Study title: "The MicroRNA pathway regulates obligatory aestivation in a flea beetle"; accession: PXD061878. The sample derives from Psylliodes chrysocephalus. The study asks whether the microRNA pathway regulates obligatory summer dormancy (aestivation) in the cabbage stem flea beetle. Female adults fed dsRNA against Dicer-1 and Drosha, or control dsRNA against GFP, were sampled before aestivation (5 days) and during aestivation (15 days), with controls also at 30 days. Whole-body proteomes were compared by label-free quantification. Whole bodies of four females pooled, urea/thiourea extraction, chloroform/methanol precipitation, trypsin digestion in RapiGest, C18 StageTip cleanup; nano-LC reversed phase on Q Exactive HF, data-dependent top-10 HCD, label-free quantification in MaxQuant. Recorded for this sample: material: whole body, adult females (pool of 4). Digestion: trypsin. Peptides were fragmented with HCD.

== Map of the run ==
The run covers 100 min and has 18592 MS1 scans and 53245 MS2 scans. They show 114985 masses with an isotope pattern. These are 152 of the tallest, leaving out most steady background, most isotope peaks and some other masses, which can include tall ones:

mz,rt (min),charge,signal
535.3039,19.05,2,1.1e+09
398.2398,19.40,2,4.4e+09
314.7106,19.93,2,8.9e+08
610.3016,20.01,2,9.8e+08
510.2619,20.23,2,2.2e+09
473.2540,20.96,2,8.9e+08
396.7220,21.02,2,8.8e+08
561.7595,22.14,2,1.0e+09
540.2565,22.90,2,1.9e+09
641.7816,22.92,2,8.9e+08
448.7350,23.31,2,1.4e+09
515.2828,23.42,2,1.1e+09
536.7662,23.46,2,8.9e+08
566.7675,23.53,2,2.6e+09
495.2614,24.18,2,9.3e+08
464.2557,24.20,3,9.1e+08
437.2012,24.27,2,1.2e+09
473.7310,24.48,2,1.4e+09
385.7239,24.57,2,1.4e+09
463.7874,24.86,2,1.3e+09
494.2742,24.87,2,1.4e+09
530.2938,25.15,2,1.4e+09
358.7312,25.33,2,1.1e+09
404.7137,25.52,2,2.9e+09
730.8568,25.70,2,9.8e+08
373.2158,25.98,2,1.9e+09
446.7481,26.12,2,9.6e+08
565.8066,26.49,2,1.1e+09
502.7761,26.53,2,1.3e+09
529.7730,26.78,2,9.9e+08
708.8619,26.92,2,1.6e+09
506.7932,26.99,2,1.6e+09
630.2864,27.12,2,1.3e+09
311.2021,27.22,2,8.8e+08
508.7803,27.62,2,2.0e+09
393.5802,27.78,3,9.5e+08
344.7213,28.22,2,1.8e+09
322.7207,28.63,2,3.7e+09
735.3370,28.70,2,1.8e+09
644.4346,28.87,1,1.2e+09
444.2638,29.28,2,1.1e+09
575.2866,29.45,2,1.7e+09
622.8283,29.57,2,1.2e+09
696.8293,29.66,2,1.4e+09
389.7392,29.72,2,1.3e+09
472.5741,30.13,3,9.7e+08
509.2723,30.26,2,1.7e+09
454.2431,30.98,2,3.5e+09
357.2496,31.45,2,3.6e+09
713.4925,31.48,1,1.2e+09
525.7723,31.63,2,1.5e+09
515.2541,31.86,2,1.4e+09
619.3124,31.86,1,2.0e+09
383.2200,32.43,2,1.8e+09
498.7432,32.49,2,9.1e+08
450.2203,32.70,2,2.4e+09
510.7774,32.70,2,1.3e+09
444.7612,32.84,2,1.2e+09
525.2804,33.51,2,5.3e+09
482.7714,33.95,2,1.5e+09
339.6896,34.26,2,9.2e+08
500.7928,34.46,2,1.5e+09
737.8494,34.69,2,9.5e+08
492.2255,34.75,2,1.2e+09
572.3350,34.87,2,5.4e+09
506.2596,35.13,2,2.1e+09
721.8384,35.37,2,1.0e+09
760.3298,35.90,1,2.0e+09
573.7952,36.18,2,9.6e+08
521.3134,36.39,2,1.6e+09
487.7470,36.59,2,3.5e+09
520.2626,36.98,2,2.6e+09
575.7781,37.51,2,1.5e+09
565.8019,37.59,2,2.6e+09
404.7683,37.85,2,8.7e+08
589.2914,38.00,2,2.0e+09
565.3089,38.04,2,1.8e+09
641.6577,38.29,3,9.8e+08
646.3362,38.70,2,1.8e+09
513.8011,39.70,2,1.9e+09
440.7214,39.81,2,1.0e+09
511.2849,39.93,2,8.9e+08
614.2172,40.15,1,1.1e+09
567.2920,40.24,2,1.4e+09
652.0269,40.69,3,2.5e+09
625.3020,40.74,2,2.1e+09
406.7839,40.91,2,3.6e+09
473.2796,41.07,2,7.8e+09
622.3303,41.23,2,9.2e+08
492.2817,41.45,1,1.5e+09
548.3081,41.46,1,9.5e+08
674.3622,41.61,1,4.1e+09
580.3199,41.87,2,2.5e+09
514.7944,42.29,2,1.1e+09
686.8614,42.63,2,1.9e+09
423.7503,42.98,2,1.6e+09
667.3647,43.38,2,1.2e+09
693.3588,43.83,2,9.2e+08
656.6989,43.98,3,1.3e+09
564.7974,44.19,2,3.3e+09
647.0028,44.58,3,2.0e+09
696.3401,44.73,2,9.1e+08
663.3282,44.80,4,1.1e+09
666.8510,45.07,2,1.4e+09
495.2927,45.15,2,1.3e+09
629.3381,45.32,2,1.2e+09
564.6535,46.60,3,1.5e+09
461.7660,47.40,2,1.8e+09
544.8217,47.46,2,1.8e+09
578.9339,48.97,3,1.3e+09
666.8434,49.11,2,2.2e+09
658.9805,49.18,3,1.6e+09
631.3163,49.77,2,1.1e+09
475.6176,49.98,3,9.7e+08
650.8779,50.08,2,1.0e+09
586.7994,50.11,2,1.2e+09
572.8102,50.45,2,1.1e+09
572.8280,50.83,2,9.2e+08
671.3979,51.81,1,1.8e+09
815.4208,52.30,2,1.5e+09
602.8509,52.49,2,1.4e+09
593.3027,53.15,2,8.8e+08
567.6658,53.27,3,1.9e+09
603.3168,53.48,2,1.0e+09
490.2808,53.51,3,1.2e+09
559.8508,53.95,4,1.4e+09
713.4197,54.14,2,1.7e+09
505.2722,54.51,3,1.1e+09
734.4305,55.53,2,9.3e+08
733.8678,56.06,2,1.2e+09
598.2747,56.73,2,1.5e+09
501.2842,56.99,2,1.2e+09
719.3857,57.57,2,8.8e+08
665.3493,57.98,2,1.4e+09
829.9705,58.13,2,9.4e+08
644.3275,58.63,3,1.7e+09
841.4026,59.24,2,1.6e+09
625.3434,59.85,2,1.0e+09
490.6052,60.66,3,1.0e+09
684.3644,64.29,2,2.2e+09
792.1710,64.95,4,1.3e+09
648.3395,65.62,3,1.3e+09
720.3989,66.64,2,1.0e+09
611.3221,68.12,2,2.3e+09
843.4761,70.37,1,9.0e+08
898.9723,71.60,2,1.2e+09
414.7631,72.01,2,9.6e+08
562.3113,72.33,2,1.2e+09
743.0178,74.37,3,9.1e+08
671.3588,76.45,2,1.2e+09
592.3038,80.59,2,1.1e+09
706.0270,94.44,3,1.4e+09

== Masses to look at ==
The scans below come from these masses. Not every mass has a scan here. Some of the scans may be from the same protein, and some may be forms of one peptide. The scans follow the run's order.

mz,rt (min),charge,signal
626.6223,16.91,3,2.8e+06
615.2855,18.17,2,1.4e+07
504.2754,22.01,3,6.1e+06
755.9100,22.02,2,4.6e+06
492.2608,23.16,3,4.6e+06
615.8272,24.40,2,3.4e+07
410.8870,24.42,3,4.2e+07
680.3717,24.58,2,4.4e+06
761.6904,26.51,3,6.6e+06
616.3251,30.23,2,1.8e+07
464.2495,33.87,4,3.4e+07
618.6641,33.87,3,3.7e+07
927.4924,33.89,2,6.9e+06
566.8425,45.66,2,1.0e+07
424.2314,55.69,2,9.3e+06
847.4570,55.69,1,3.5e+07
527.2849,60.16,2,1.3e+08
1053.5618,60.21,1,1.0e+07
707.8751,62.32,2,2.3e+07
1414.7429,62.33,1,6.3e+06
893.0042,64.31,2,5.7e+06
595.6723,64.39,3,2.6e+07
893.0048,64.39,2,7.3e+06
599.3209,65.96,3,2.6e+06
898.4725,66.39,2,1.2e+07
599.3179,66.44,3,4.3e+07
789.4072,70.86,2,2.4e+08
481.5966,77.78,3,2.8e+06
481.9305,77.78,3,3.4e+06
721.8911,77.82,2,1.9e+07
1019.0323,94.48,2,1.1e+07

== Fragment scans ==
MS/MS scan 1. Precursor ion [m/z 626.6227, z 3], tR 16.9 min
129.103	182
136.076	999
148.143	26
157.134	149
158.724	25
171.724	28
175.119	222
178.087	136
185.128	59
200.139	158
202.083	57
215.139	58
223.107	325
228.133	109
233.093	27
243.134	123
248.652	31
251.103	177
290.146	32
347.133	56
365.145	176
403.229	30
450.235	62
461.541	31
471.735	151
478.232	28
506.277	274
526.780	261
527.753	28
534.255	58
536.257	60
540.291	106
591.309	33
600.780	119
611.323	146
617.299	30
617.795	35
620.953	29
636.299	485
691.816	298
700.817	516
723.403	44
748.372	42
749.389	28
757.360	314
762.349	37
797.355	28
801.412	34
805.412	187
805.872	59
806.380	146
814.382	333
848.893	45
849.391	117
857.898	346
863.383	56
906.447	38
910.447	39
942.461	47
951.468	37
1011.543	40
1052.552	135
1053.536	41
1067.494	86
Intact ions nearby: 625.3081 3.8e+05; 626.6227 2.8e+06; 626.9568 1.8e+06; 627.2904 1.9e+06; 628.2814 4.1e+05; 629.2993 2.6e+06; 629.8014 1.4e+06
Annotated peaks:
175.119 y1 +R
290.146 y2 +D
403.229 y3 +L
540.291 y4 +H
611.323 y5 +A
748.372 y6 +H
805.412 y7 +G
942.461 y8 +H
471.735 y8++
536.257 y9++ +E
600.780 y10++ +E
636.299 y11++ +A
700.817 y12++ +E
757.360 y13++ +L
814.382 y14++ +N
857.898 y15++ +S
251.103 b2 +YS
365.145 b3 +N
478.232 b4 +L
527.753 y9-NH3++
691.816 y12-H2O++
805.872 y14-NH3++
848.893 y15-H2O++
849.391 y15-NH3++
233.093 b2-H2O
347.133 b3-H2O
223.107 a2
450.235 a4
620.953 precursor-NH3+++
200.139 int. NL-CO
202.083 int. SN
215.139 int. LE-CO
228.133 int. NL
243.134 int. LE
136.076 Imm-Y
Suggested sequence: YSNLEAEEHGHAHLDR
Probability correct: 0.99
Source protein: Endoplasmic reticulum transmembrane protein (PSYICH_LOCUS13685, A0A9P0D318)

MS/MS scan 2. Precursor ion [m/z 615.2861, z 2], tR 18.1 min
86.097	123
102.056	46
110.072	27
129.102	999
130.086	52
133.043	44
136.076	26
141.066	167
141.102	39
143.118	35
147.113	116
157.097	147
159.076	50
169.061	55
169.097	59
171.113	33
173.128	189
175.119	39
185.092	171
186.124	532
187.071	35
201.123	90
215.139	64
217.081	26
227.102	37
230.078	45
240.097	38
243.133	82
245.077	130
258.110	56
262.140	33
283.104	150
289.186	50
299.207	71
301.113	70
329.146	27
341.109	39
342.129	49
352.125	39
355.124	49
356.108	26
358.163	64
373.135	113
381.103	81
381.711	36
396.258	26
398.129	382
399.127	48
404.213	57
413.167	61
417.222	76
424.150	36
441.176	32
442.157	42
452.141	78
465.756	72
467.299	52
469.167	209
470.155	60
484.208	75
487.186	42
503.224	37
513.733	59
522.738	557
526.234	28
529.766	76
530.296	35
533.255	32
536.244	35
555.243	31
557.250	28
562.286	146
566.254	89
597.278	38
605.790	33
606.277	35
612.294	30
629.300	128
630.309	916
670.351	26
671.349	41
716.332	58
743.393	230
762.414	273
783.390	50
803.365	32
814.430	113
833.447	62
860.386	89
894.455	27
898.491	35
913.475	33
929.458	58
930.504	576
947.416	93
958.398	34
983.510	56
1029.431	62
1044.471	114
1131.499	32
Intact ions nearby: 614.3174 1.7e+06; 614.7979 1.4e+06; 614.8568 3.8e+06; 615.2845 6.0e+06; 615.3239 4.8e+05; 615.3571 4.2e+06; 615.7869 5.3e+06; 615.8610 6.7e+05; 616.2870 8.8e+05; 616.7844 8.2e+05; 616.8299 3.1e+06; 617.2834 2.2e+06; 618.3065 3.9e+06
Annotated peaks:
147.113 y1 +K
289.186 y3 +AA
404.213 y4 +D
533.255 y5 +E
630.309 y6 +P
743.393 y7 +L
814.430 y8 +A
929.458 y9 +D
187.071 b2 +EG
301.113 b3 +N
129.102 y1-H2O
130.086 y1-NH3
201.123 y2-NH3
612.294 y6-H2O
169.061 b2-H2O
283.104 b3-H2O
398.129 b4-H2O
469.167 b5-H2O
470.155 b5-NH3
102.056 a1
159.076 a2
606.277 precursor-H2O++
258.110 int. DAA
342.129 int. PED
413.167 int. PEDA
86.097 Imm-L/I
Suggested sequence: EGNDALPEDAAK
Probability correct: 0.99
Source protein: Enolase-phosphatase E1 (PSYICH_LOCUS10819, A0A9P0GIT0)
Probable second peptide in the scan: LGKPAPYNQIK, charge 2, m/z 614.86; its peaks: b2 171.113, b3 299.207, b4 396.258, b5 467.299, y6 762.414, y7 833.447, y8 930.504

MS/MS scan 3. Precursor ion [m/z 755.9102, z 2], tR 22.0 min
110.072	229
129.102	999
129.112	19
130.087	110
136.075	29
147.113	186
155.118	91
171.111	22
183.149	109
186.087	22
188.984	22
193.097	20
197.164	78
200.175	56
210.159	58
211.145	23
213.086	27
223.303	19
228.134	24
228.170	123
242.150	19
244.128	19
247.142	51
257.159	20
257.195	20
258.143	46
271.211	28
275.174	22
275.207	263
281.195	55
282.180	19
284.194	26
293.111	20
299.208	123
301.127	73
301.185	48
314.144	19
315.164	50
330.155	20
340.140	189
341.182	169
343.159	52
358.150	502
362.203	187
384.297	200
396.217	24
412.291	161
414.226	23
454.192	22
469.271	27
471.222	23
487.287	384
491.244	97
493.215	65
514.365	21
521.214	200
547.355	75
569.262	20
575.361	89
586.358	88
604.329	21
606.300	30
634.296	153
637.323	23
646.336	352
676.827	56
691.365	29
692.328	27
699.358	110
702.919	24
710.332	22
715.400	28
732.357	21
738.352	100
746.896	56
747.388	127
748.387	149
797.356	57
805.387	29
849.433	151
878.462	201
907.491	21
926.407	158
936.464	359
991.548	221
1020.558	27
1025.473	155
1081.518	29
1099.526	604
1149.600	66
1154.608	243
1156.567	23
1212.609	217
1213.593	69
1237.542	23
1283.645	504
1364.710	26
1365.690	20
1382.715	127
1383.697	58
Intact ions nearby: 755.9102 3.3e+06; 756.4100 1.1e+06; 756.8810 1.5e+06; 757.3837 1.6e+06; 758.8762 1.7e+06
Annotated peaks:
147.113 y1 +K
275.174 y2 +Q
362.203 y3 +S
491.244 y4 +E
604.329 y5 +L
691.365 y6 +S
748.387 y7 +G
849.433 y8 +T
936.464 y9 +S
1099.526 y10 +Y
1212.609 y11 +I
1283.645 y12 +A
1382.715 y13 +V
228.170 b2 +KV
299.208 b3 +A
412.291 b4 +I
575.361 b5 +Y
907.491 b9
1364.710 b13
129.102 y1-H2O
130.087 y1-NH3
257.159 y2-H2O
258.143 y2-NH3
1081.518 y10-H2O
1365.690 y13-NH3
210.159 b2-H2O
211.145 b2-NH3
281.195 b3-H2O
282.180 b3-NH3
200.175 a2
271.211 a3
384.297 a4
746.896 precursor-H2O++
747.388 precursor-NH3++
284.194 int. VAI
136.075 Imm-Y
Suggested sequence: KVAIYSTGSLESQK
Probability correct: 0.99
Source protein: Enolase-phosphatase E1 (PSYICH_LOCUS10819, A0A9P0GIT0)
Probable second peptide in the scan: GYHYIYEVPDKK, charge 2, m/z 756.38; its peaks: y2 275.207, b3 358.150, y4 487.287, b4 521.214, y5 586.358, b5 634.296, y6 715.400, b6 797.356, y7 878.462, b7 926.407, y8 991.548, b8 1025.473, y9 1154.608

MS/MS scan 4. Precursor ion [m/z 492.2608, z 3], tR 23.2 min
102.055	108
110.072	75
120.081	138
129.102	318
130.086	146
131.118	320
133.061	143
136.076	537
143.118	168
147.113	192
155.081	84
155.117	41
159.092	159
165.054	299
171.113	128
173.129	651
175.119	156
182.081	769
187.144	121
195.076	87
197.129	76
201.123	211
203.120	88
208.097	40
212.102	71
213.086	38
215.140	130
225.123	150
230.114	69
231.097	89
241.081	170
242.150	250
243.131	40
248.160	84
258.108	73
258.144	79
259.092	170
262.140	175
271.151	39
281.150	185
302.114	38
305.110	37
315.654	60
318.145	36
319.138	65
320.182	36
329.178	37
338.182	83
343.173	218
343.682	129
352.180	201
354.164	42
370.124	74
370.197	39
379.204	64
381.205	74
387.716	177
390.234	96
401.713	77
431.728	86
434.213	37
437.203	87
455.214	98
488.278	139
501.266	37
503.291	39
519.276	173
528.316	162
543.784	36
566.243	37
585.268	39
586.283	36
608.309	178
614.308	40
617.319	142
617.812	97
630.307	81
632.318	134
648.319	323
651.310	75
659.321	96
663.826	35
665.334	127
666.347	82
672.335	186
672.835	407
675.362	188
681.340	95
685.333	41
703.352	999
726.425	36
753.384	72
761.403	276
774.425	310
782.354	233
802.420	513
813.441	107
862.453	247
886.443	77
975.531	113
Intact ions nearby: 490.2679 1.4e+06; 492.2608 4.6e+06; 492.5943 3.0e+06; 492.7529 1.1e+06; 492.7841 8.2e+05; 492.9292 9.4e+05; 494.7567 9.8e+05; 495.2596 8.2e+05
Annotated peaks:
147.113 y1 +K
262.140 y2 +D
390.234 y3 +K
519.276 y4 +E
648.319 y5 +E
761.403 y6 +L
381.205 y6++
862.453 y7 +T
431.728 y7++
975.531 y8 +L
617.319 y10++ +EE
681.340 y11++ +Q
242.150 b2 +LQ
129.102 y1-H2O
130.086 y1-NH3
501.266 y4-H2O
630.307 y5-H2O
315.654 y5-H2O++
543.784 y9-H2O++
608.309 y10-H2O++
672.335 y11-H2O++
672.835 y11-NH3++
225.123 b2-NH3
354.164 b3-NH3
102.055 Imm-E
Suggested sequence: LQEELTLEEKDK
Probability correct: 0.99
Source protein: Endoplasmic reticulum transmembrane protein (PSYICH_LOCUS13685, A0A9P0D318)

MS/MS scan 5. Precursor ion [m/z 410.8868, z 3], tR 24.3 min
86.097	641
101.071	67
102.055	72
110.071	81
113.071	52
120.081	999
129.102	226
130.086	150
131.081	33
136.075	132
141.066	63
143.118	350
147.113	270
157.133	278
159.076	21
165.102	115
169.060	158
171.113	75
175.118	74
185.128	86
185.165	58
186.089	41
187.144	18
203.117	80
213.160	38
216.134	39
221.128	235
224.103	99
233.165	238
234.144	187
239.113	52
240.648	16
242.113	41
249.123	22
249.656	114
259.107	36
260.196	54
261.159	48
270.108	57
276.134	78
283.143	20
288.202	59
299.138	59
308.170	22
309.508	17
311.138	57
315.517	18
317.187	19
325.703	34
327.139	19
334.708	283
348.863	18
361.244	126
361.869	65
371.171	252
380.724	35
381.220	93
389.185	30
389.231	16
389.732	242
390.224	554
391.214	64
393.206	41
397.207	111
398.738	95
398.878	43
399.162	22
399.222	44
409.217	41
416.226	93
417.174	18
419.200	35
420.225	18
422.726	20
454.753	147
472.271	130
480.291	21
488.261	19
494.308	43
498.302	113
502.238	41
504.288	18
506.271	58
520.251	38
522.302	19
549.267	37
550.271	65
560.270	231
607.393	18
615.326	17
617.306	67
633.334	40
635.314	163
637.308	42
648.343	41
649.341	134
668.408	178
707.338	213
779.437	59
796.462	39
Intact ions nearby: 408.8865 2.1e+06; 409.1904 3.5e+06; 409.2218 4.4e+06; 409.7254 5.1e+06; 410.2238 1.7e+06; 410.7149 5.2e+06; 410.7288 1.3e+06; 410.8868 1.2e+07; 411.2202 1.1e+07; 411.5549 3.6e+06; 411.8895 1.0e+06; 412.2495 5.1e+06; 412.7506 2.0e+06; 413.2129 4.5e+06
Annotated peaks:
147.113 y1 +K
260.196 y2 +L
361.244 y3 +T
498.302 y4 +H
249.656 y4++
668.408 y6 +GL
334.708 y6++
796.462 y7 +Q
398.738 y7++
472.271 y8++ +F
348.863 y9+++ +T
129.102 y1-H2O
130.086 y1-NH3
480.291 y4-H2O
240.648 y4-H2O++
325.703 y6-H2O++
779.437 y7-NH3
389.732 y7-H2O++
390.224 y7-NH3++
169.060 b2-H2O
270.108 b3-H2O
417.174 b4-H2O
102.055 a1
159.076 a2
143.118 int. GL-CO
171.113 int. GL
186.089 int. QG
221.128 int. TF-CO
239.113 int. HT
249.123 int. TF
276.134 int. FQ
308.170 int. GLH
409.217 int. GLHT
86.097 Imm-L/I
101.071 Imm-Q
110.071 Imm-H
120.081 Imm-F
Suggested sequence: EGTFQGLHTLK
Probability correct: 0.99
Source protein: Cytochrome c oxidase subunit 3 (cox3, A0A3G1GS75)

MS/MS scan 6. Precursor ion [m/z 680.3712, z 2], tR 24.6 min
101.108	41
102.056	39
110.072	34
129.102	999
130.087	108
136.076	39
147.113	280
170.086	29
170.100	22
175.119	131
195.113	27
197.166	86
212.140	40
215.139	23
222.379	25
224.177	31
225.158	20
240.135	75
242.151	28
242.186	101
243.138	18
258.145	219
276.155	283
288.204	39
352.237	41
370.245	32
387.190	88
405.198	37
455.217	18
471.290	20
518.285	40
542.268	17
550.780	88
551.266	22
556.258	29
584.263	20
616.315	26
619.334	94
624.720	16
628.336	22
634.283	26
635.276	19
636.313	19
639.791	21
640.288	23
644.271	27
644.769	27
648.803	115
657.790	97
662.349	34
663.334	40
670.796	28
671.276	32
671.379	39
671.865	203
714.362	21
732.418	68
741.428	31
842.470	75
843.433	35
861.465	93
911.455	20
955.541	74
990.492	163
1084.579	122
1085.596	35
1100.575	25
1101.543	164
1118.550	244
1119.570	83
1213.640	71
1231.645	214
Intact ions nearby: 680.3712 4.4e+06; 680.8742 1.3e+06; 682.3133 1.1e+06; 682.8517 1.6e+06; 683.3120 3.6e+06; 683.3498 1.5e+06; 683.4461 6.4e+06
Annotated peaks:
147.113 y1 +K
276.155 y2 +E
405.198 y3 +E
518.285 y4 +L
619.334 y5 +T
732.418 y6 +L
861.465 y7 +E
990.492 y8 +E
1118.550 y9 +Q
1231.645 y10 +L
616.315 y10++
242.186 b2 +KL
370.245 b3 +Q
628.336 b5 +EE
741.428 b6 +L
842.470 b7 +T
955.541 b8 +L
1084.579 b9 +E
1213.640 b10 +E
129.102 y1-H2O
130.087 y1-NH3
258.145 y2-H2O
387.190 y3-H2O
843.433 y7-H2O
1101.543 y9-NH3
550.780 y9-H2O++
551.266 y9-NH3++
224.177 b2-H2O
225.158 b2-NH3
352.237 b3-H2O
101.108 a1
671.379 precursor-H2O++
671.865 precursor-NH3++
215.139 int. LT
242.151 int. LQ
102.056 Imm-E
Suggested sequence: KLQEELTLEEK
Probability correct: 0.99
Source protein: Endoplasmic reticulum transmembrane protein (PSYICH_LOCUS13685, A0A9P0D318)

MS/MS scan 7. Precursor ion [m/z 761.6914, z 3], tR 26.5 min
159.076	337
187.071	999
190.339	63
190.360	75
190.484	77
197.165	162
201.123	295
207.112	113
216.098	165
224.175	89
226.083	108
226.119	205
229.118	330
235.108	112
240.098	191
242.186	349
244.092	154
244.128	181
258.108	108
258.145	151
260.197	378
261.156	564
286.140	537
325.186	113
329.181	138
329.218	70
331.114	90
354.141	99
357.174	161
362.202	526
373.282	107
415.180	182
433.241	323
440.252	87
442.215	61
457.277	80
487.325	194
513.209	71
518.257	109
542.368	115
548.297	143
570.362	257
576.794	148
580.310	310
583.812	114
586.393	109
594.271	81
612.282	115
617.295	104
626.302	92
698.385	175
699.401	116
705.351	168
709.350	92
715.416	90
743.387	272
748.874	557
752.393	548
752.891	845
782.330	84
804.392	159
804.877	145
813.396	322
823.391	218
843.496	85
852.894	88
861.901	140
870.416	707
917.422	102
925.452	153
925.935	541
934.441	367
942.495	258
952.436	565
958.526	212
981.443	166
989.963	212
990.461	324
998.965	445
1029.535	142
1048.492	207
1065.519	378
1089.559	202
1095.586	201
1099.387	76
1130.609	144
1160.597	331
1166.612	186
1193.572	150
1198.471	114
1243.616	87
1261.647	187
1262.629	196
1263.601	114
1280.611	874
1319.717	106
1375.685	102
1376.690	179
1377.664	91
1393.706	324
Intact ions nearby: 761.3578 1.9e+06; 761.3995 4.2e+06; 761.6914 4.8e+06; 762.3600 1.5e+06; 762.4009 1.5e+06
Annotated peaks:
260.197 y2 +LK
373.282 y3 +I
487.325 y4 +N
586.393 y5 +V
843.496 y7 +QE
958.526 y8 +D
1095.586 y9 +H
548.297 y9++
1166.612 y10 +A
583.812 y10++
705.351 y12++ +NE
748.874 y13++ +S
813.396 y14++ +E
870.416 y15++ +N
934.441 y16++ +Q
998.965 y17++ +E
1048.492 y18++ +V
187.071 b2 +GE
286.140 b3 +V
415.180 b4 +E
242.186 y2-H2O
804.392 y14-H2O++
804.877 y14-NH3++
861.901 y15-NH3++
925.452 y16-H2O++
925.935 y16-NH3++
989.963 y17-H2O++
990.461 y17-NH3++
159.076 a2
258.145 a3
357.174 int. VEQ
Suggested sequence: GEVEQNESNEAHDQEVNILK selected as M+1
Probability correct: 0.99
Source protein: Endoplasmic reticulum transmembrane protein (PSYICH_LOCUS13685, A0A9P0D318)

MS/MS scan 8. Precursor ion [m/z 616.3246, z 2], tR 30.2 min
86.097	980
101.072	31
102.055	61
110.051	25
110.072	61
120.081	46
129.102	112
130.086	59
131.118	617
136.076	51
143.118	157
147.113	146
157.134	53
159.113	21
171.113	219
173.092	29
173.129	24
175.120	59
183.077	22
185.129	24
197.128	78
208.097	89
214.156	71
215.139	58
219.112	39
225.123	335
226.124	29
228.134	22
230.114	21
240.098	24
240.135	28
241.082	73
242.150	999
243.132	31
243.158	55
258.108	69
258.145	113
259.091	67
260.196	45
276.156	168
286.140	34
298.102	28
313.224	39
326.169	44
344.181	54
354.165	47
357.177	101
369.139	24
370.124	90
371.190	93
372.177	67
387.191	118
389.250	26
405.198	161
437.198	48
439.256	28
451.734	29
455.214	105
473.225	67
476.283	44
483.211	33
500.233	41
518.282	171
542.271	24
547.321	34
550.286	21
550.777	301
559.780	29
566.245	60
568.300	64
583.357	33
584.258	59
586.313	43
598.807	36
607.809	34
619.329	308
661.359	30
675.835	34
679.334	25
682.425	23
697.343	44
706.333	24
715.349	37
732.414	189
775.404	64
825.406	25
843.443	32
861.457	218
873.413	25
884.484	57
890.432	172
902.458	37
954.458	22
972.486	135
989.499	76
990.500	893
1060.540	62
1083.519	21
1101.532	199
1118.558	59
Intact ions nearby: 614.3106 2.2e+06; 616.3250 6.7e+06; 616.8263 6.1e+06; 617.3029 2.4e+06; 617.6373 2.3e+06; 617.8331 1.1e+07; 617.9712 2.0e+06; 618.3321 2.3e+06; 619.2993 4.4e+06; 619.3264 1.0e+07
Relative to scan 6, the neutral mass is about 128.09 Da lighter. The peaks in common include scan 6's y2, y3, y4, y5, y6, y7, y8 and y9. Shifted by that mass: that scan's b3 to 242.150 (b2 here), b5 to 500.233 (b4 here).
Annotated peaks:
147.113 y1 +K
276.156 y2 +E
405.198 y3 +E
518.282 y4 +L
619.329 y5 +T
732.414 y6 +L
861.457 y7 +E
990.500 y8 +E
1118.558 y9 +Q
559.780 y9++
242.150 b2 +LQ
371.190 b3 +E
500.233 b4 +E
129.102 y1-H2O
130.086 y1-NH3
258.145 y2-H2O
387.191 y3-H2O
843.443 y7-H2O
972.486 y8-H2O
1101.532 y9-NH3
550.777 y9-H2O++
225.123 b2-NH3
354.165 b3-NH3
483.211 b4-NH3
697.343 b6-NH3
214.156 a2
607.809 precursor-NH3++
197.128 int. LT-H2O
215.139 int. LT
230.114 int. QE-CO
240.098 int. QE-H2O
241.082 int. EE-H2O
243.132 int. EL
258.108 int. QE
259.091 int. EE
326.169 int. ELT-H2O
344.181 int. ELT
372.177 int. EEL
473.225 int. EELT
86.097 Imm-L/I
101.072 Imm-Q
102.055 Imm-E
Suggested sequence: LQEELTLEEK
Probability correct: 0.99
Source protein: Endoplasmic reticulum transmembrane protein (PSYICH_LOCUS13685, A0A9P0D318)

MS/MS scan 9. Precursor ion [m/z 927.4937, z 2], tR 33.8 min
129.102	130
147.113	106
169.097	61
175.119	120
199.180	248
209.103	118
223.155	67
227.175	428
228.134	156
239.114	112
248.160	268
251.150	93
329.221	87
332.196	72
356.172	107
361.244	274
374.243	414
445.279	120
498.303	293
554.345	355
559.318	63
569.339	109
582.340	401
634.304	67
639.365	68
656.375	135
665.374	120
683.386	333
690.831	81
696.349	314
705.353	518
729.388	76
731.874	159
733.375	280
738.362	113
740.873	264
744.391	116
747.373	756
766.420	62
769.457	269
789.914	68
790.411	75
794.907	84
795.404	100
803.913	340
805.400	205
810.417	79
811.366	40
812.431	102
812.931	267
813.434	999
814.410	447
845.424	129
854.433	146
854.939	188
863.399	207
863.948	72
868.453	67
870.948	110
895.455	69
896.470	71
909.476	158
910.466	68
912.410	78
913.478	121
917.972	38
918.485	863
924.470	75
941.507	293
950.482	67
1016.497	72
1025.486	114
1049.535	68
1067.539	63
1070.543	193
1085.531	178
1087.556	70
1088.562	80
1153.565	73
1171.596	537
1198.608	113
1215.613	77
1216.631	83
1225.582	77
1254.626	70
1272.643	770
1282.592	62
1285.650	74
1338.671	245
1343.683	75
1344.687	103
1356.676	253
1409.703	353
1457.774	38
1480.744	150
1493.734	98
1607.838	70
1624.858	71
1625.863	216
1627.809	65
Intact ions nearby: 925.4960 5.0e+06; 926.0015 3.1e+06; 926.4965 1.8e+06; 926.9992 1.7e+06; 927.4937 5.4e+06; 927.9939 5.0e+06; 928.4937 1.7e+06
Annotated peaks:
147.113 y1 +K
248.160 y2 +T
361.244 y3 +I
498.303 y4 +H
569.339 y5 +A
656.375 y6 +S
769.457 y7 +L
941.507 y9 +GD
1070.543 y10 +E
1171.596 y11 +T
1272.643 y12 +T
1409.703 y13 +H
705.353 y13++
1480.744 y14 +A
740.873 y14++
1627.809 y15 +F
814.410 y15++
870.948 y16++ +L
227.175 b2 +LL
374.243 b3 +F
445.279 b4 +A
582.340 b5 +H
683.386 b6 +T
913.478 b8 +TE
1085.531 b10 +GD
1198.608 b11 +L
1285.650 b12 +S
1356.676 b13 +A
1493.734 b14 +H
747.373 b14++
803.913 b15++ +I
854.433 b16++ +T
129.102 y1-H2O
924.470 y9-NH3
1254.626 y12-H2O
696.349 y13-H2O++
731.874 y14-H2O++
805.400 y15-H2O++
665.374 b6-H2O
766.420 b7-H2O
1338.671 b13-H2O
738.362 b14-H2O++
794.907 b15-H2O++
199.180 a2
554.345 a5
918.485 precursor-H2O++
209.103 int. AH
223.155 int. HI-CO
239.114 int. HT
251.150 int. HI
332.196 int. LFA
356.172 int. FAH
795.404 b15-H2O++ 13C
854.939 b16++ 13C
Suggested sequence: LLFAHTTEGDLSAHITK
Probability correct: 0.99
Source protein: Enolase-phosphatase E1 (PSYICH_LOCUS10819, A0A9P0GIT0)

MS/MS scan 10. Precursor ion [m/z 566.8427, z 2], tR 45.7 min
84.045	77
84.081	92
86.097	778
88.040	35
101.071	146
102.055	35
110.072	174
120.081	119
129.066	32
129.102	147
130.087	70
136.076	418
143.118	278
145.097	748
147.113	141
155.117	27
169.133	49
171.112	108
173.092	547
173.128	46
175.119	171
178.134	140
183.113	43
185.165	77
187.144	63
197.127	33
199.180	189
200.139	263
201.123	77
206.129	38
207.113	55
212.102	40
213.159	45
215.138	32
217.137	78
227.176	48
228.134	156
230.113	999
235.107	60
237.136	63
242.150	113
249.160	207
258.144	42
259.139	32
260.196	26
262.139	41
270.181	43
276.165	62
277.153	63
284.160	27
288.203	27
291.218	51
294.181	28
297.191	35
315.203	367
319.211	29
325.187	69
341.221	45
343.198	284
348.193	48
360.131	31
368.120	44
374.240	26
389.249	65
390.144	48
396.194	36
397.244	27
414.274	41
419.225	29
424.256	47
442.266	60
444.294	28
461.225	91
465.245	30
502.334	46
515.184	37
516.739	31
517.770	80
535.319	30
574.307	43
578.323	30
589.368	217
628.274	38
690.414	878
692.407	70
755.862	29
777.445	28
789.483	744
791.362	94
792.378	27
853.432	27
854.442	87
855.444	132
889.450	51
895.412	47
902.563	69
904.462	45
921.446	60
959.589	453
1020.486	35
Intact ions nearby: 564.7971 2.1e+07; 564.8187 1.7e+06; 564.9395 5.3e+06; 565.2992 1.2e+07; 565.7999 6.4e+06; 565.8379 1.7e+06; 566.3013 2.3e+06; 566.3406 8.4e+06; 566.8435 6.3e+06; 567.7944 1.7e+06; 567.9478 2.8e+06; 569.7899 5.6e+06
Annotated peaks:
175.119 y1 +R
276.165 y2 +T
389.249 y3 +I
502.334 y4 +L
589.368 y5 +S
690.414 y6 +T
789.483 y7 +V
902.563 y8 +L
959.589 y9 +G
173.092 b2 +TA
230.113 b3 +G
343.198 b4 +L
442.266 b5 +V
259.139 y2-NH3
212.102 b3-H2O
325.187 b4-H2O
424.256 b5-H2O
145.097 a2
315.203 a4
414.274 a5
101.071 int. AG-CO
129.066 int. AG
143.118 int. GL-CO
171.112 int. GL
173.128 int. VT-CO
183.113 int. VT-H2O
185.165 int. LV-CO
187.144 int. IT-CO
197.127 int. IT-H2O
199.180 int. LI-CO
201.123 int. VT
213.159 int. LV
215.138 int. IT
227.176 int. LI
242.150 int. AGL
270.181 int. GLV
341.221 int. AGLV
86.097 Imm-L/I
Suggested sequence: TAGLVTSLITR selected as M+1
Probability correct: 0.99
Source protein: Enolase-phosphatase E1 (PSYICH_LOCUS10819, A0A9P0GIT0)

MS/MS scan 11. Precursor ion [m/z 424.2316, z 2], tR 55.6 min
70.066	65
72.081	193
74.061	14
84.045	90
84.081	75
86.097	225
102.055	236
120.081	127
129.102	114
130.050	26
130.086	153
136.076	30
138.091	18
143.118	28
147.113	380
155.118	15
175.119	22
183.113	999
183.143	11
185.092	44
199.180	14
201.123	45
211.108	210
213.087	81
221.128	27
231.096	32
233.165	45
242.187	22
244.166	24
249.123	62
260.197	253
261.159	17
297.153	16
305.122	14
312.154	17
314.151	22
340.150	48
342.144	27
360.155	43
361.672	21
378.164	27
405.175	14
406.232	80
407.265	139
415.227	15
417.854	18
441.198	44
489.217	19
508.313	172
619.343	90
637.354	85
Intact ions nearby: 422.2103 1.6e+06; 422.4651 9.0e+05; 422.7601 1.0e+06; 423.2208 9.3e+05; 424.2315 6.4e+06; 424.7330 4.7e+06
Annotated peaks:
147.113 y1 +K
260.197 y2 +L
407.265 y3 +F
508.313 y4 +T
637.354 y5 +E
211.108 b2 +[-17.0265]-QV
340.150 b3 +E
441.198 b4 +T
129.102 y1-H2O
130.086 y1-NH3
242.187 y2-H2O
619.343 y5-H2O
84.045 a1
183.113 a2
312.154 a3
415.227 precursor-H2O++
213.087 int. ET-H2O
221.128 int. TF-CO
231.096 int. ET
233.165 int. FL-CO
249.123 int. TF
261.159 int. FL
360.155 int. ETF-H2O
378.164 int. ETF
72.081 Imm-V
74.061 Imm-T
84.081 Imm-K-NH3
86.097 Imm-L/I
102.055 Imm-E
120.081 Imm-F
Suggested sequence: [-17.0265]-QVETFLK
Probability correct: 0.99
Source protein: Enolase-phosphatase E1 (PSYICH_LOCUS10819, A0A9P0GIT0)

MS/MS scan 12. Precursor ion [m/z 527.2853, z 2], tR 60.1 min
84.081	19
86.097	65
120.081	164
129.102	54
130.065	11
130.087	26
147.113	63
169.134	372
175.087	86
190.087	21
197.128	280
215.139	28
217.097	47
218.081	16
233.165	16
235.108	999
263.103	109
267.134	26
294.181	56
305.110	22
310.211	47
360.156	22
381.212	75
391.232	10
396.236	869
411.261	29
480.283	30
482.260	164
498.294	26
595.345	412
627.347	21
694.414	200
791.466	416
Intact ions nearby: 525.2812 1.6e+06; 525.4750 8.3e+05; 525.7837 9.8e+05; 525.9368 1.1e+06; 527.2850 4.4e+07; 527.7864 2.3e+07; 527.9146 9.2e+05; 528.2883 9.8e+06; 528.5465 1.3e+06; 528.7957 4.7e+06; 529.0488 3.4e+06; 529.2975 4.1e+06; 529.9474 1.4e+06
Annotated peaks:
147.113 y1 +K
294.181 y2 +F
381.212 y3 +S
482.260 y4 +T
595.345 y5 +I
694.414 y6 +V
791.466 y7 +P
396.236 y7++
263.103 b2 +DF
360.156 b3 +P
129.102 y1-H2O
130.087 y1-NH3
235.108 a2
169.134 int. PV-CO
197.128 int. PV
215.139 int. IT
310.211 int. PVI
411.261 int. PVIT
498.294 int. PVITS
84.081 Imm-K-NH3
86.097 Imm-L/I
120.081 Imm-F
Suggested sequence: DFPVITSFK
Probability correct: 0.99
Source protein: Enolase-phosphatase E1 (PSYICH_LOCUS10819, A0A9P0GIT0)

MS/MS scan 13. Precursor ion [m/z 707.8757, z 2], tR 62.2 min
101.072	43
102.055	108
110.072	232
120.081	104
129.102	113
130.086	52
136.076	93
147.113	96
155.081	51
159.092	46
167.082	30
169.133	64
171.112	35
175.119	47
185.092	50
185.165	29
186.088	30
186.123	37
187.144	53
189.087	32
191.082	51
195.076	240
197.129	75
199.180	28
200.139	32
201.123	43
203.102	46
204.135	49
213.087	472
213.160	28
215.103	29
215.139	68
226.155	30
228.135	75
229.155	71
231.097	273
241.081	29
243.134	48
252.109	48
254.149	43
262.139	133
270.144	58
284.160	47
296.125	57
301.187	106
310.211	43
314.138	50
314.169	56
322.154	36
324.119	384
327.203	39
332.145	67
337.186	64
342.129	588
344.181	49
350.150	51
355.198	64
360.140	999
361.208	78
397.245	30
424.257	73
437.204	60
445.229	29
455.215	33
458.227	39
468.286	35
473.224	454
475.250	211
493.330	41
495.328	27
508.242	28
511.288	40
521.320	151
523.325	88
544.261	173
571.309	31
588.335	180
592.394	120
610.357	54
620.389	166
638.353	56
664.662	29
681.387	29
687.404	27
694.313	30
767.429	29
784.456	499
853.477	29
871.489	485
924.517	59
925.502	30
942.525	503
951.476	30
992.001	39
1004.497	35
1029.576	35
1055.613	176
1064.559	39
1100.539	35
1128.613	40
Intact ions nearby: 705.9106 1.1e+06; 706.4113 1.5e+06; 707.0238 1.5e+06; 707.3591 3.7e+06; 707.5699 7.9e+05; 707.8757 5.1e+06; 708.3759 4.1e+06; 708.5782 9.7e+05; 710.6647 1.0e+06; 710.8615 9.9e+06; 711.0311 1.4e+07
Annotated peaks:
147.113 y1 +K
262.139 y2 +D
361.208 y3 +V
475.250 y4 +N
588.335 y5 +L
687.404 y6 +V
784.456 y7 +P
871.489 y8 +S
942.525 y9 +A
1055.613 y10 +L
231.097 b2 +[+42.0106]-ST
360.140 b3 +E
473.224 b4 +L
544.261 b5 +A
129.102 y1-H2O
130.086 y1-NH3
344.181 y3-NH3
458.227 y4-NH3
571.309 y5-NH3
767.429 y7-NH3
853.477 y8-H2O
924.517 y9-H2O
925.502 y9-NH3
213.087 b2-H2O
342.129 b3-H2O
455.215 b4-H2O
102.055 a1
203.102 a2
332.145 a3
445.229 a4
167.082 int. SP-H2O
169.133 int. PV-CO
185.092 int. SP
185.165 int. VL-CO
197.129 int. PV
200.139 int. LN-CO
213.160 int. VL
215.103 int. VD
215.139 int. EL-CO
228.135 int. LN
243.134 int. EL
284.160 int. SPV
310.211 int. PVL
314.169 int. ELA
327.203 int. VLN
355.198 int. ASPV
397.245 int. SPVL
424.257 int. PVLN
523.325 int. PVLNV
638.353 int. PVLNVD
Suggested sequence: [+42.0106]-STELASPVLNVDK
Probability correct: 0.99
Source protein: Enolase-phosphatase E1 (PSYICH_LOCUS10819, A0A9P0GIT0)

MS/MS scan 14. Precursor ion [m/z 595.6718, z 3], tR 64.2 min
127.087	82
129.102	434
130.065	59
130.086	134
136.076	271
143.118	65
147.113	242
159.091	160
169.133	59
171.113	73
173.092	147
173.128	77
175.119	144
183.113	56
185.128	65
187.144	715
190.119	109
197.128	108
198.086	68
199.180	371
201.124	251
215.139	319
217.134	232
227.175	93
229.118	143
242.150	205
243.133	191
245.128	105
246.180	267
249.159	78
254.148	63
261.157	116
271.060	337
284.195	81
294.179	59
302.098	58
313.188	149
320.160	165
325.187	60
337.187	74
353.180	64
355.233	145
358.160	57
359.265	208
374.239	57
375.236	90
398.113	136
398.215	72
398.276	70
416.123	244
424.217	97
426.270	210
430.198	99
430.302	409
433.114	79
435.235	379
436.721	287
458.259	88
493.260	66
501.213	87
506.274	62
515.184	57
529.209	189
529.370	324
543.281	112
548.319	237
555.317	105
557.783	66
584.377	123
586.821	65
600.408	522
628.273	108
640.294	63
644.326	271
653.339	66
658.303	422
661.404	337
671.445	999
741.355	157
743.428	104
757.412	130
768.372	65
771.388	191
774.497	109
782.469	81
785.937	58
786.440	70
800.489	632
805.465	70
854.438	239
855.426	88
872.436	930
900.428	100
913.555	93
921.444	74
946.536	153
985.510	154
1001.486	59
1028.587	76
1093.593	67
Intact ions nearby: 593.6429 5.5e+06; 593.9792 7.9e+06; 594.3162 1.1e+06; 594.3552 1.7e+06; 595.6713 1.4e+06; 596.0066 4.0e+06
Annotated peaks:
147.113 y1 +K
246.180 y2 +V
359.265 y3 +L
430.302 y4 +A
529.370 y5 +V
600.408 y6 +A
671.445 y7 +A
800.489 y8 +E
1028.587 y10 +DL
785.937 y15++
215.139 b2 +TL
458.259 b4 +KD
644.326 b6 +GE
757.412 b7 +L
872.436 b8 +D
436.721 b8++
985.510 b9 +L
493.260 b9++
557.783 b10++ +E
129.102 y1-H2O
130.086 y1-NH3
782.469 y8-H2O
197.128 b2-H2O
187.144 a2
143.118 int. AV-CO
171.113 int. AV
185.128 int. AL
201.124 int. LD-CO
229.118 int. LD
242.150 int. AAV
243.133 int. EL
284.195 int. VAL
302.098 int. DGE
313.188 int. AAVA
355.233 int. AVAL
358.160 int. ELD
786.440 y15++ 13C
Suggested sequence: TLKDGELDLEAAVALVK
Probability correct: 0.99
Source protein: Enolase-phosphatase E1 (PSYICH_LOCUS10819, A0A9P0GIT0)

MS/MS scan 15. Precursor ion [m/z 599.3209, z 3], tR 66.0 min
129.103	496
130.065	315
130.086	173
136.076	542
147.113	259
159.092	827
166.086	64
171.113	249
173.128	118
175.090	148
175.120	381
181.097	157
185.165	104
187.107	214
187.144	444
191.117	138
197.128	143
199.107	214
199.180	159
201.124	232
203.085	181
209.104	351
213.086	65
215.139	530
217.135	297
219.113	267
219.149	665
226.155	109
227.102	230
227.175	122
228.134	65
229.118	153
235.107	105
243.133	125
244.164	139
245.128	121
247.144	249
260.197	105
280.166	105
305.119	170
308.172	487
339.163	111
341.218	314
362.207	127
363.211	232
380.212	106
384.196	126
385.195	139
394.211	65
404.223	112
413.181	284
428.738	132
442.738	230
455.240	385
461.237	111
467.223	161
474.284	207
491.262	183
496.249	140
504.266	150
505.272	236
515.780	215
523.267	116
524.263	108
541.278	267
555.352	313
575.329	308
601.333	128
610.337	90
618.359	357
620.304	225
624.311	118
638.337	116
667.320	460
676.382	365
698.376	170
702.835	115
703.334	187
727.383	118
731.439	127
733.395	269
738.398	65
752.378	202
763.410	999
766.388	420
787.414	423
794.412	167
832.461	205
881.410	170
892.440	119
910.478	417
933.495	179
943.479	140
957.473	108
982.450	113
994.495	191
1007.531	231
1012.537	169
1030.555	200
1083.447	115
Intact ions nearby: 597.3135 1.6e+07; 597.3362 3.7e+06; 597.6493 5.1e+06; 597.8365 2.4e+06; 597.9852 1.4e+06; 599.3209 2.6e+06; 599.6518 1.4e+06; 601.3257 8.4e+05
Annotated peaks:
147.113 y1 +K
404.223 y3 +WA
491.262 y4 +S
620.304 y5 +E
733.395 y6 +L
832.461 y7 +V
933.495 y8 +T
1030.555 y9 +P
515.780 y9++
209.104 b2 +AH
308.172 b3 +V
455.240 b4 +F
667.320 b6 +PD
766.388 b7 +V
129.103 y1-H2O
130.086 y1-NH3
201.124 y2-NH3
1012.537 y9-H2O
738.398 a7
159.092 Imm-W
Suggested sequence: AHVFPDVPTVLESWAK
Probability correct: 0.90
Source protein: Enolase-phosphatase E1 (PSYICH_LOCUS10819, A0A9P0GIT0)

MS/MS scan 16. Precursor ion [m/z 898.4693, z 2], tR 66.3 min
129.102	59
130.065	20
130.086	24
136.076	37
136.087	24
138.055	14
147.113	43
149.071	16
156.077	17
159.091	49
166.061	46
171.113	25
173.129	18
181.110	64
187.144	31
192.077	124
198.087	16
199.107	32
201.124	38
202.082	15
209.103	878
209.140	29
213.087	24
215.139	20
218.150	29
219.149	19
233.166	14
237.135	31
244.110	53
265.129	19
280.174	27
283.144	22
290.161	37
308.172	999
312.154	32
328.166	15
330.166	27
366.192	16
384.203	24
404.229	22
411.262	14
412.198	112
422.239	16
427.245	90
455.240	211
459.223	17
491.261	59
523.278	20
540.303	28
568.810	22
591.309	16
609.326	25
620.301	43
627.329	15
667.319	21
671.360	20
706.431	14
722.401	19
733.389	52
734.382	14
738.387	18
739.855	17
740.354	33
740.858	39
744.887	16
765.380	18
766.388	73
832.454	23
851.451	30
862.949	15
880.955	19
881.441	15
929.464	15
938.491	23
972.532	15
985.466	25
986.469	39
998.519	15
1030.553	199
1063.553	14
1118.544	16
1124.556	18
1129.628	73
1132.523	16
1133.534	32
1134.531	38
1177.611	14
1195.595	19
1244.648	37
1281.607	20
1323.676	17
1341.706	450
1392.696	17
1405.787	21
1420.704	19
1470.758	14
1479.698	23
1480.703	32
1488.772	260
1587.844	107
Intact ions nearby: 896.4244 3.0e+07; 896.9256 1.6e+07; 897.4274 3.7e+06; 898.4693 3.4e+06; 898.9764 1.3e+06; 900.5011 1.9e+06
The same neutral mass as scan 15, at another charge and at about the same time. The peaks in common include scan 15's b7, y1, y3, y4, y5, y6, y7 and y9.
Annotated peaks:
147.113 y1 +K
218.150 y2 +A
404.229 y3 +W
491.261 y4 +S
620.301 y5 +E
733.389 y6 +L
832.454 y7 +V
1030.553 y9 +PT
1129.628 y10 +V
1244.648 y11 +D
1341.706 y12 +P
671.360 y12++
1488.772 y13 +F
744.887 y13++
1587.844 y14 +V
862.949 y15++ +H
209.103 b2 +AH
308.172 b3 +V
455.240 b4 +F
667.319 b6 +PD
766.388 b7 +V
1063.553 b10 +PTV
129.102 y1-H2O
130.086 y1-NH3
201.124 y2-NH3
1470.758 y13-H2O
290.161 b3-H2O
523.278 b10-H2O++
181.110 a2
280.174 a3
427.245 a4
171.113 int. PT-CO
199.107 int. PT
209.140 int. HV-CO
213.087 int. PD
237.135 int. HV
312.154 int. PDV
330.166 int. LES
384.203 int. HVF
411.262 int. PTVL
459.223 int. VFPD
540.303 int. PTVLE
609.326 int. PDVPTV
159.091 Imm-W
Suggested sequence: AHVFPDVPTVLESWAK
Probability correct: 0.99
Source protein: Enolase-phosphatase E1 (PSYICH_LOCUS10819, A0A9P0GIT0)

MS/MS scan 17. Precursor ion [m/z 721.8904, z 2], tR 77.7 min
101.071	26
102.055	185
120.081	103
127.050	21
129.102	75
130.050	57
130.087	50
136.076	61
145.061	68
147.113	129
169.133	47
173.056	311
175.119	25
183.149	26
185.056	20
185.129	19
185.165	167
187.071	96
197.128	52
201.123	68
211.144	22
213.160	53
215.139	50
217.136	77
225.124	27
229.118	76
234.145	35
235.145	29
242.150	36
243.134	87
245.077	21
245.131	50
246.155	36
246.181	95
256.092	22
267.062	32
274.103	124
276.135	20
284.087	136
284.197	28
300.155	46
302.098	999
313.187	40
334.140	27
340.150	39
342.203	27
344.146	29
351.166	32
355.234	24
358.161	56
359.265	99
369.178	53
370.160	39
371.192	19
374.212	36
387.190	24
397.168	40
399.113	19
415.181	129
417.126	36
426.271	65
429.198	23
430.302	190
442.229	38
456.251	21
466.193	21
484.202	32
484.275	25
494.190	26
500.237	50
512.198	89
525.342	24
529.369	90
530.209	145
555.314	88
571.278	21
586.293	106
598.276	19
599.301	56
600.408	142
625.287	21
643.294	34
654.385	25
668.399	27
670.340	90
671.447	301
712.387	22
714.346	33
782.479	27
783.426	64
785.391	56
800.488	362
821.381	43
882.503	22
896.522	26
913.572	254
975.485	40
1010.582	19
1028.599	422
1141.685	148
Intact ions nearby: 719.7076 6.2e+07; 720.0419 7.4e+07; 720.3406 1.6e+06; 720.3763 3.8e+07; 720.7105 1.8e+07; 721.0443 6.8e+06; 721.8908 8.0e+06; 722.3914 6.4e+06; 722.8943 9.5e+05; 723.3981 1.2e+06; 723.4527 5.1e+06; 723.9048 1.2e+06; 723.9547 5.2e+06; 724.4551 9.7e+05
Against scan 14, this peptide measures about 342.23 Da lighter. The peaks in common include that scan's y2, y3, y4, y5, y6, y7, y8 and y10. Shifted by that mass: that scan's b6 to 302.098 (b3 here), b7 to 415.181 (b4 here), b8 to 530.209 (b5 here), b9 to 643.294 (b6 here).
Annotated peaks:
147.113 y1 +K
246.181 y2 +V
359.265 y3 +L
430.302 y4 +A
529.369 y5 +V
600.408 y6 +A
671.447 y7 +A
800.488 y8 +E
913.572 y9 +L
1028.599 y10 +D
1141.685 y11 +L
173.056 b2 +DG
302.098 b3 +E
415.181 b4 +L
530.209 b5 +D
643.294 b6 +L
129.102 y1-H2O
130.087 y1-NH3
782.479 y8-H2O
1010.582 y10-H2O
284.087 b3-H2O
397.168 b4-H2O
512.198 b5-H2O
625.287 b6-H2O
145.061 a2
274.103 a3
387.190 a4
185.129 int. AL
185.165 int. LV-CO
187.071 int. GE
201.123 int. LD-CO
213.160 int. LV
215.139 int. EL-CO
225.124 int. EL-H2O
229.118 int. LD
242.150 int. AAV
243.134 int. EL
284.197 int. VAL
300.155 int. GEL
313.187 int. AAVA
340.150 int. ELD-H2O
342.203 int. LDL
355.234 int. AVAL
358.161 int. ELD
371.192 int. EAAV
429.198 int. DLEA
102.055 Imm-E
Suggested sequence: DGELDLEAAVALVK
Probability correct: 0.99
Source protein: Enolase-phosphatase E1 (PSYICH_LOCUS10819, A0A9P0GIT0)

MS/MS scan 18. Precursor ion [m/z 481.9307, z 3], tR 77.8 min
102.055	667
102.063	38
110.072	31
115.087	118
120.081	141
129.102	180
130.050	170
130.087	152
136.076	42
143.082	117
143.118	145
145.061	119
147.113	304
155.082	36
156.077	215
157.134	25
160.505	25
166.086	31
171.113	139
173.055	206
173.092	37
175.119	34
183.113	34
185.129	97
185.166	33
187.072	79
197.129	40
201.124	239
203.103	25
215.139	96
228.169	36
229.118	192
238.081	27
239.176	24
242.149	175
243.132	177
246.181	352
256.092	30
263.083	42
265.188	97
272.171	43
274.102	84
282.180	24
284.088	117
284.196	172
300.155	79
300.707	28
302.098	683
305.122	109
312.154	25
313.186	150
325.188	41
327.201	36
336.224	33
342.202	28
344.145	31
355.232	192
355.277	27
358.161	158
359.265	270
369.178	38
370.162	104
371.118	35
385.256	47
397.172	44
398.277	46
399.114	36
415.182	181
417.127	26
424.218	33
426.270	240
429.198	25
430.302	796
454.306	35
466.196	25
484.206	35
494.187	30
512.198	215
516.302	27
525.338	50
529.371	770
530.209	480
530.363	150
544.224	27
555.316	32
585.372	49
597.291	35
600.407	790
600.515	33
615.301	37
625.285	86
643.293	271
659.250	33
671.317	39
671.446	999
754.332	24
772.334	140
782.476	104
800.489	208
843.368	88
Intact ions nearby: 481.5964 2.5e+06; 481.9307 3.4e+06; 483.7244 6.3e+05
Annotated peaks:
147.113 y1 +K
246.181 y2 +V
359.265 y3 +L
430.302 y4 +A
529.371 y5 +V
265.188 y5++
600.407 y6 +A
300.707 y6++
671.446 y7 +A
336.224 y7++
800.489 y8 +E
173.055 b2 +DG
302.098 b3 +E
415.182 b4 +L
530.209 b5 +D
643.293 b6 +L
772.334 b7 +E
843.368 b8 +A
129.102 y1-H2O
130.087 y1-NH3
228.169 y2-H2O
782.476 y8-H2O
284.088 b3-H2O
397.172 b4-H2O
512.198 b5-H2O
625.285 b6-H2O
145.061 a2
274.102 a3
615.301 a6
115.087 int. AA-CO
143.082 int. AA
143.118 int. AV-CO
157.134 int. AL-CO
171.113 int. AV
185.129 int. AL
187.072 int. GE
201.124 int. LD-CO
215.139 int. EL-CO
229.118 int. LD
242.149 int. AAV
243.132 int. EL
284.196 int. VAL
300.155 int. GEL
313.186 int. AAVA
342.202 int. LDL
355.232 int. AVAL
358.161 int. ELD
429.198 int. DLEA
102.055 Imm-E
Suggested sequence: DGELDLEAAVALVK selected as M+1
Probability correct: 0.99
Source protein: Enolase-phosphatase E1 (PSYICH_LOCUS10819, A0A9P0GIT0)

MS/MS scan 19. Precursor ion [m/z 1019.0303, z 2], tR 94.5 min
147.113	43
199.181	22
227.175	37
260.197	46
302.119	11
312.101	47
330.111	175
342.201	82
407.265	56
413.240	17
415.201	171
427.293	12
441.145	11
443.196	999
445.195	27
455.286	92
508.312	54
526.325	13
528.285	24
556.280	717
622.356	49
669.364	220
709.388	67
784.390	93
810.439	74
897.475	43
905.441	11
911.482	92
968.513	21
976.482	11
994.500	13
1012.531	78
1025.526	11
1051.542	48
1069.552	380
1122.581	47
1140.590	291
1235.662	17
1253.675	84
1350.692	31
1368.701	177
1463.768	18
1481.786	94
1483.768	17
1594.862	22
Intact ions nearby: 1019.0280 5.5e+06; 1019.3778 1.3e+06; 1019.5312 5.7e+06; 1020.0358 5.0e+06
Annotated peaks:
147.113 y1 +K
260.197 y2 +L
407.265 y3 +F
508.312 y4 +T
622.356 y5 +N
709.388 y6 +S
810.439 y7 +T
911.482 y8 +T
1012.531 y9 +T
1069.552 y10 +G
1140.590 y11 +A
1253.675 y12 +I
1368.701 y13 +D
1481.786 y14 +L
1594.862 y15 +L
330.111 b3 +C[+39.9949]SV
443.196 b4 +L
556.280 b5 +L
669.364 b6 +L
784.390 b7 +D
897.475 b8 +I
968.513 b9 +A
1025.526 b10 +G
1051.542 y10-H2O
1122.581 y11-H2O
1235.662 y12-H2O
1350.692 y13-H2O
1463.768 y14-H2O
312.101 b3-H2O
302.119 a3
415.201 a4
528.285 a5
199.181 int. LL-CO
227.175 int. LL
342.201 int. LLD
413.240 int. LDIA
455.286 int. LLLD
Suggested sequence: C[+39.9949]SVLLLDIAGTTTSNTFLK
Probability correct: 0.70
Source protein: Enolase-phosphatase E1 (PSYICH_LOCUS10819, A0A9P0GIT0), if the peptide is right

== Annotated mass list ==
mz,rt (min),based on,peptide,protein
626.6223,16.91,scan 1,YSNLEAEEHGHAHLDR,Endoplasmic reticulum transmembrane protein (A0A9P0D318)
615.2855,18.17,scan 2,EGNDALPEDAAK,Enolase-phosphatase E1 (A0A9P0GIT0)
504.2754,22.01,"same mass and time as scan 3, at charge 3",KVAIYSTGSLESQK,Enolase-phosphatase E1 (A0A9P0GIT0)
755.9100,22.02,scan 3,KVAIYSTGSLESQK,Enolase-phosphatase E1 (A0A9P0GIT0)
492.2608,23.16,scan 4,LQEELTLEEKDK,Endoplasmic reticulum transmembrane protein (A0A9P0D318)
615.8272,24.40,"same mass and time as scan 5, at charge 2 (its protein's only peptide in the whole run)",EGTFQGLHTLK,cox3 (rests on one peptide)
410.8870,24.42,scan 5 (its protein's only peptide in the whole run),EGTFQGLHTLK,cox3 (rests on one peptide)
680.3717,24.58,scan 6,KLQEELTLEEK,Endoplasmic reticulum transmembrane protein (A0A9P0D318)
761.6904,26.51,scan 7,GEVEQNESNEAHDQEVNILK selected as M+1,Endoplasmic reticulum transmembrane protein (A0A9P0D318)
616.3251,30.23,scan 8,LQEELTLEEK,Endoplasmic reticulum transmembrane protein (A0A9P0D318)
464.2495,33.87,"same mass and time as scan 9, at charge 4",LLFAHTTEGDLSAHITK,Enolase-phosphatase E1 (A0A9P0GIT0)
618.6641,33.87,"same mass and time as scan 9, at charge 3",LLFAHTTEGDLSAHITK,Enolase-phosphatase E1 (A0A9P0GIT0)
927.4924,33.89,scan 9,LLFAHTTEGDLSAHITK,Enolase-phosphatase E1 (A0A9P0GIT0)
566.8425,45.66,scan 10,TAGLVTSLITR selected as M+1,Enolase-phosphatase E1 (A0A9P0GIT0)
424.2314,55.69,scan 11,[-17.0265]-QVETFLK,Enolase-phosphatase E1 (A0A9P0GIT0)
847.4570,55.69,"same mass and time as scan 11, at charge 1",[-17.0265]-QVETFLK,Enolase-phosphatase E1 (A0A9P0GIT0)
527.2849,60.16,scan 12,DFPVITSFK,Enolase-phosphatase E1 (A0A9P0GIT0)
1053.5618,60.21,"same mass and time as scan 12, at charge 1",DFPVITSFK,Enolase-phosphatase E1 (A0A9P0GIT0)
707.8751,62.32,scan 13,[+42.0106]-STELASPVLNVDK,Enolase-phosphatase E1 (A0A9P0GIT0)
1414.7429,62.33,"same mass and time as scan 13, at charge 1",[+42.0106]-STELASPVLNVDK,Enolase-phosphatase E1 (A0A9P0GIT0)
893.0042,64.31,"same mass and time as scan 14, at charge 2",TLKDGELDLEAAVALVK,Enolase-phosphatase E1 (A0A9P0GIT0)
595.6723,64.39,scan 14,TLKDGELDLEAAVALVK,Enolase-phosphatase E1 (A0A9P0GIT0)
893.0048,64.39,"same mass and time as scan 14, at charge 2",TLKDGELDLEAAVALVK,Enolase-phosphatase E1 (A0A9P0GIT0)
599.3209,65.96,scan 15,AHVFPDVPTVLESWAK,Enolase-phosphatase E1 (A0A9P0GIT0)
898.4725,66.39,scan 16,AHVFPDVPTVLESWAK,Enolase-phosphatase E1 (A0A9P0GIT0)
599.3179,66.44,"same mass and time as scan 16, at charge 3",AHVFPDVPTVLESWAK,Enolase-phosphatase E1 (A0A9P0GIT0)
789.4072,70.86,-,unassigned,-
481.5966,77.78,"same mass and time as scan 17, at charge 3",DGELDLEAAVALVK,Enolase-phosphatase E1 (A0A9P0GIT0)
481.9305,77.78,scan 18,DGELDLEAAVALVK selected as M+1,Enolase-phosphatase E1 (A0A9P0GIT0)
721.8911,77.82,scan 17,DGELDLEAAVALVK,Enolase-phosphatase E1 (A0A9P0GIT0)
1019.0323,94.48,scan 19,C[+39.9949]SVLLLDIAGTTTSNTFLK (uncertain),"Enolase-phosphatase E1 (A0A9P0GIT0), if the peptide is right"

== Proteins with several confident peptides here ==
- Scans 1, 4, 6, 7 and 8: 5 peptides of Endoplasmic reticulum transmembrane protein (PSYICH_LOCUS13685, A0A9P0D318). These scans cover residues 73-88, 155-174 and 179-191 of its 230 residues.
- Scans 2, 3, 9, 10, 11, 12, 13, 14, 15, 16, 17 and 18: 10 peptides of Enolase-phosphatase E1 (PSYICH_LOCUS10819, A0A9P0GIT0). These scans cover residues 2-14, 43-49, 63-79, 110-125, 128-158 and 202-233 of its 762 residues. Scan 19 may belong here too.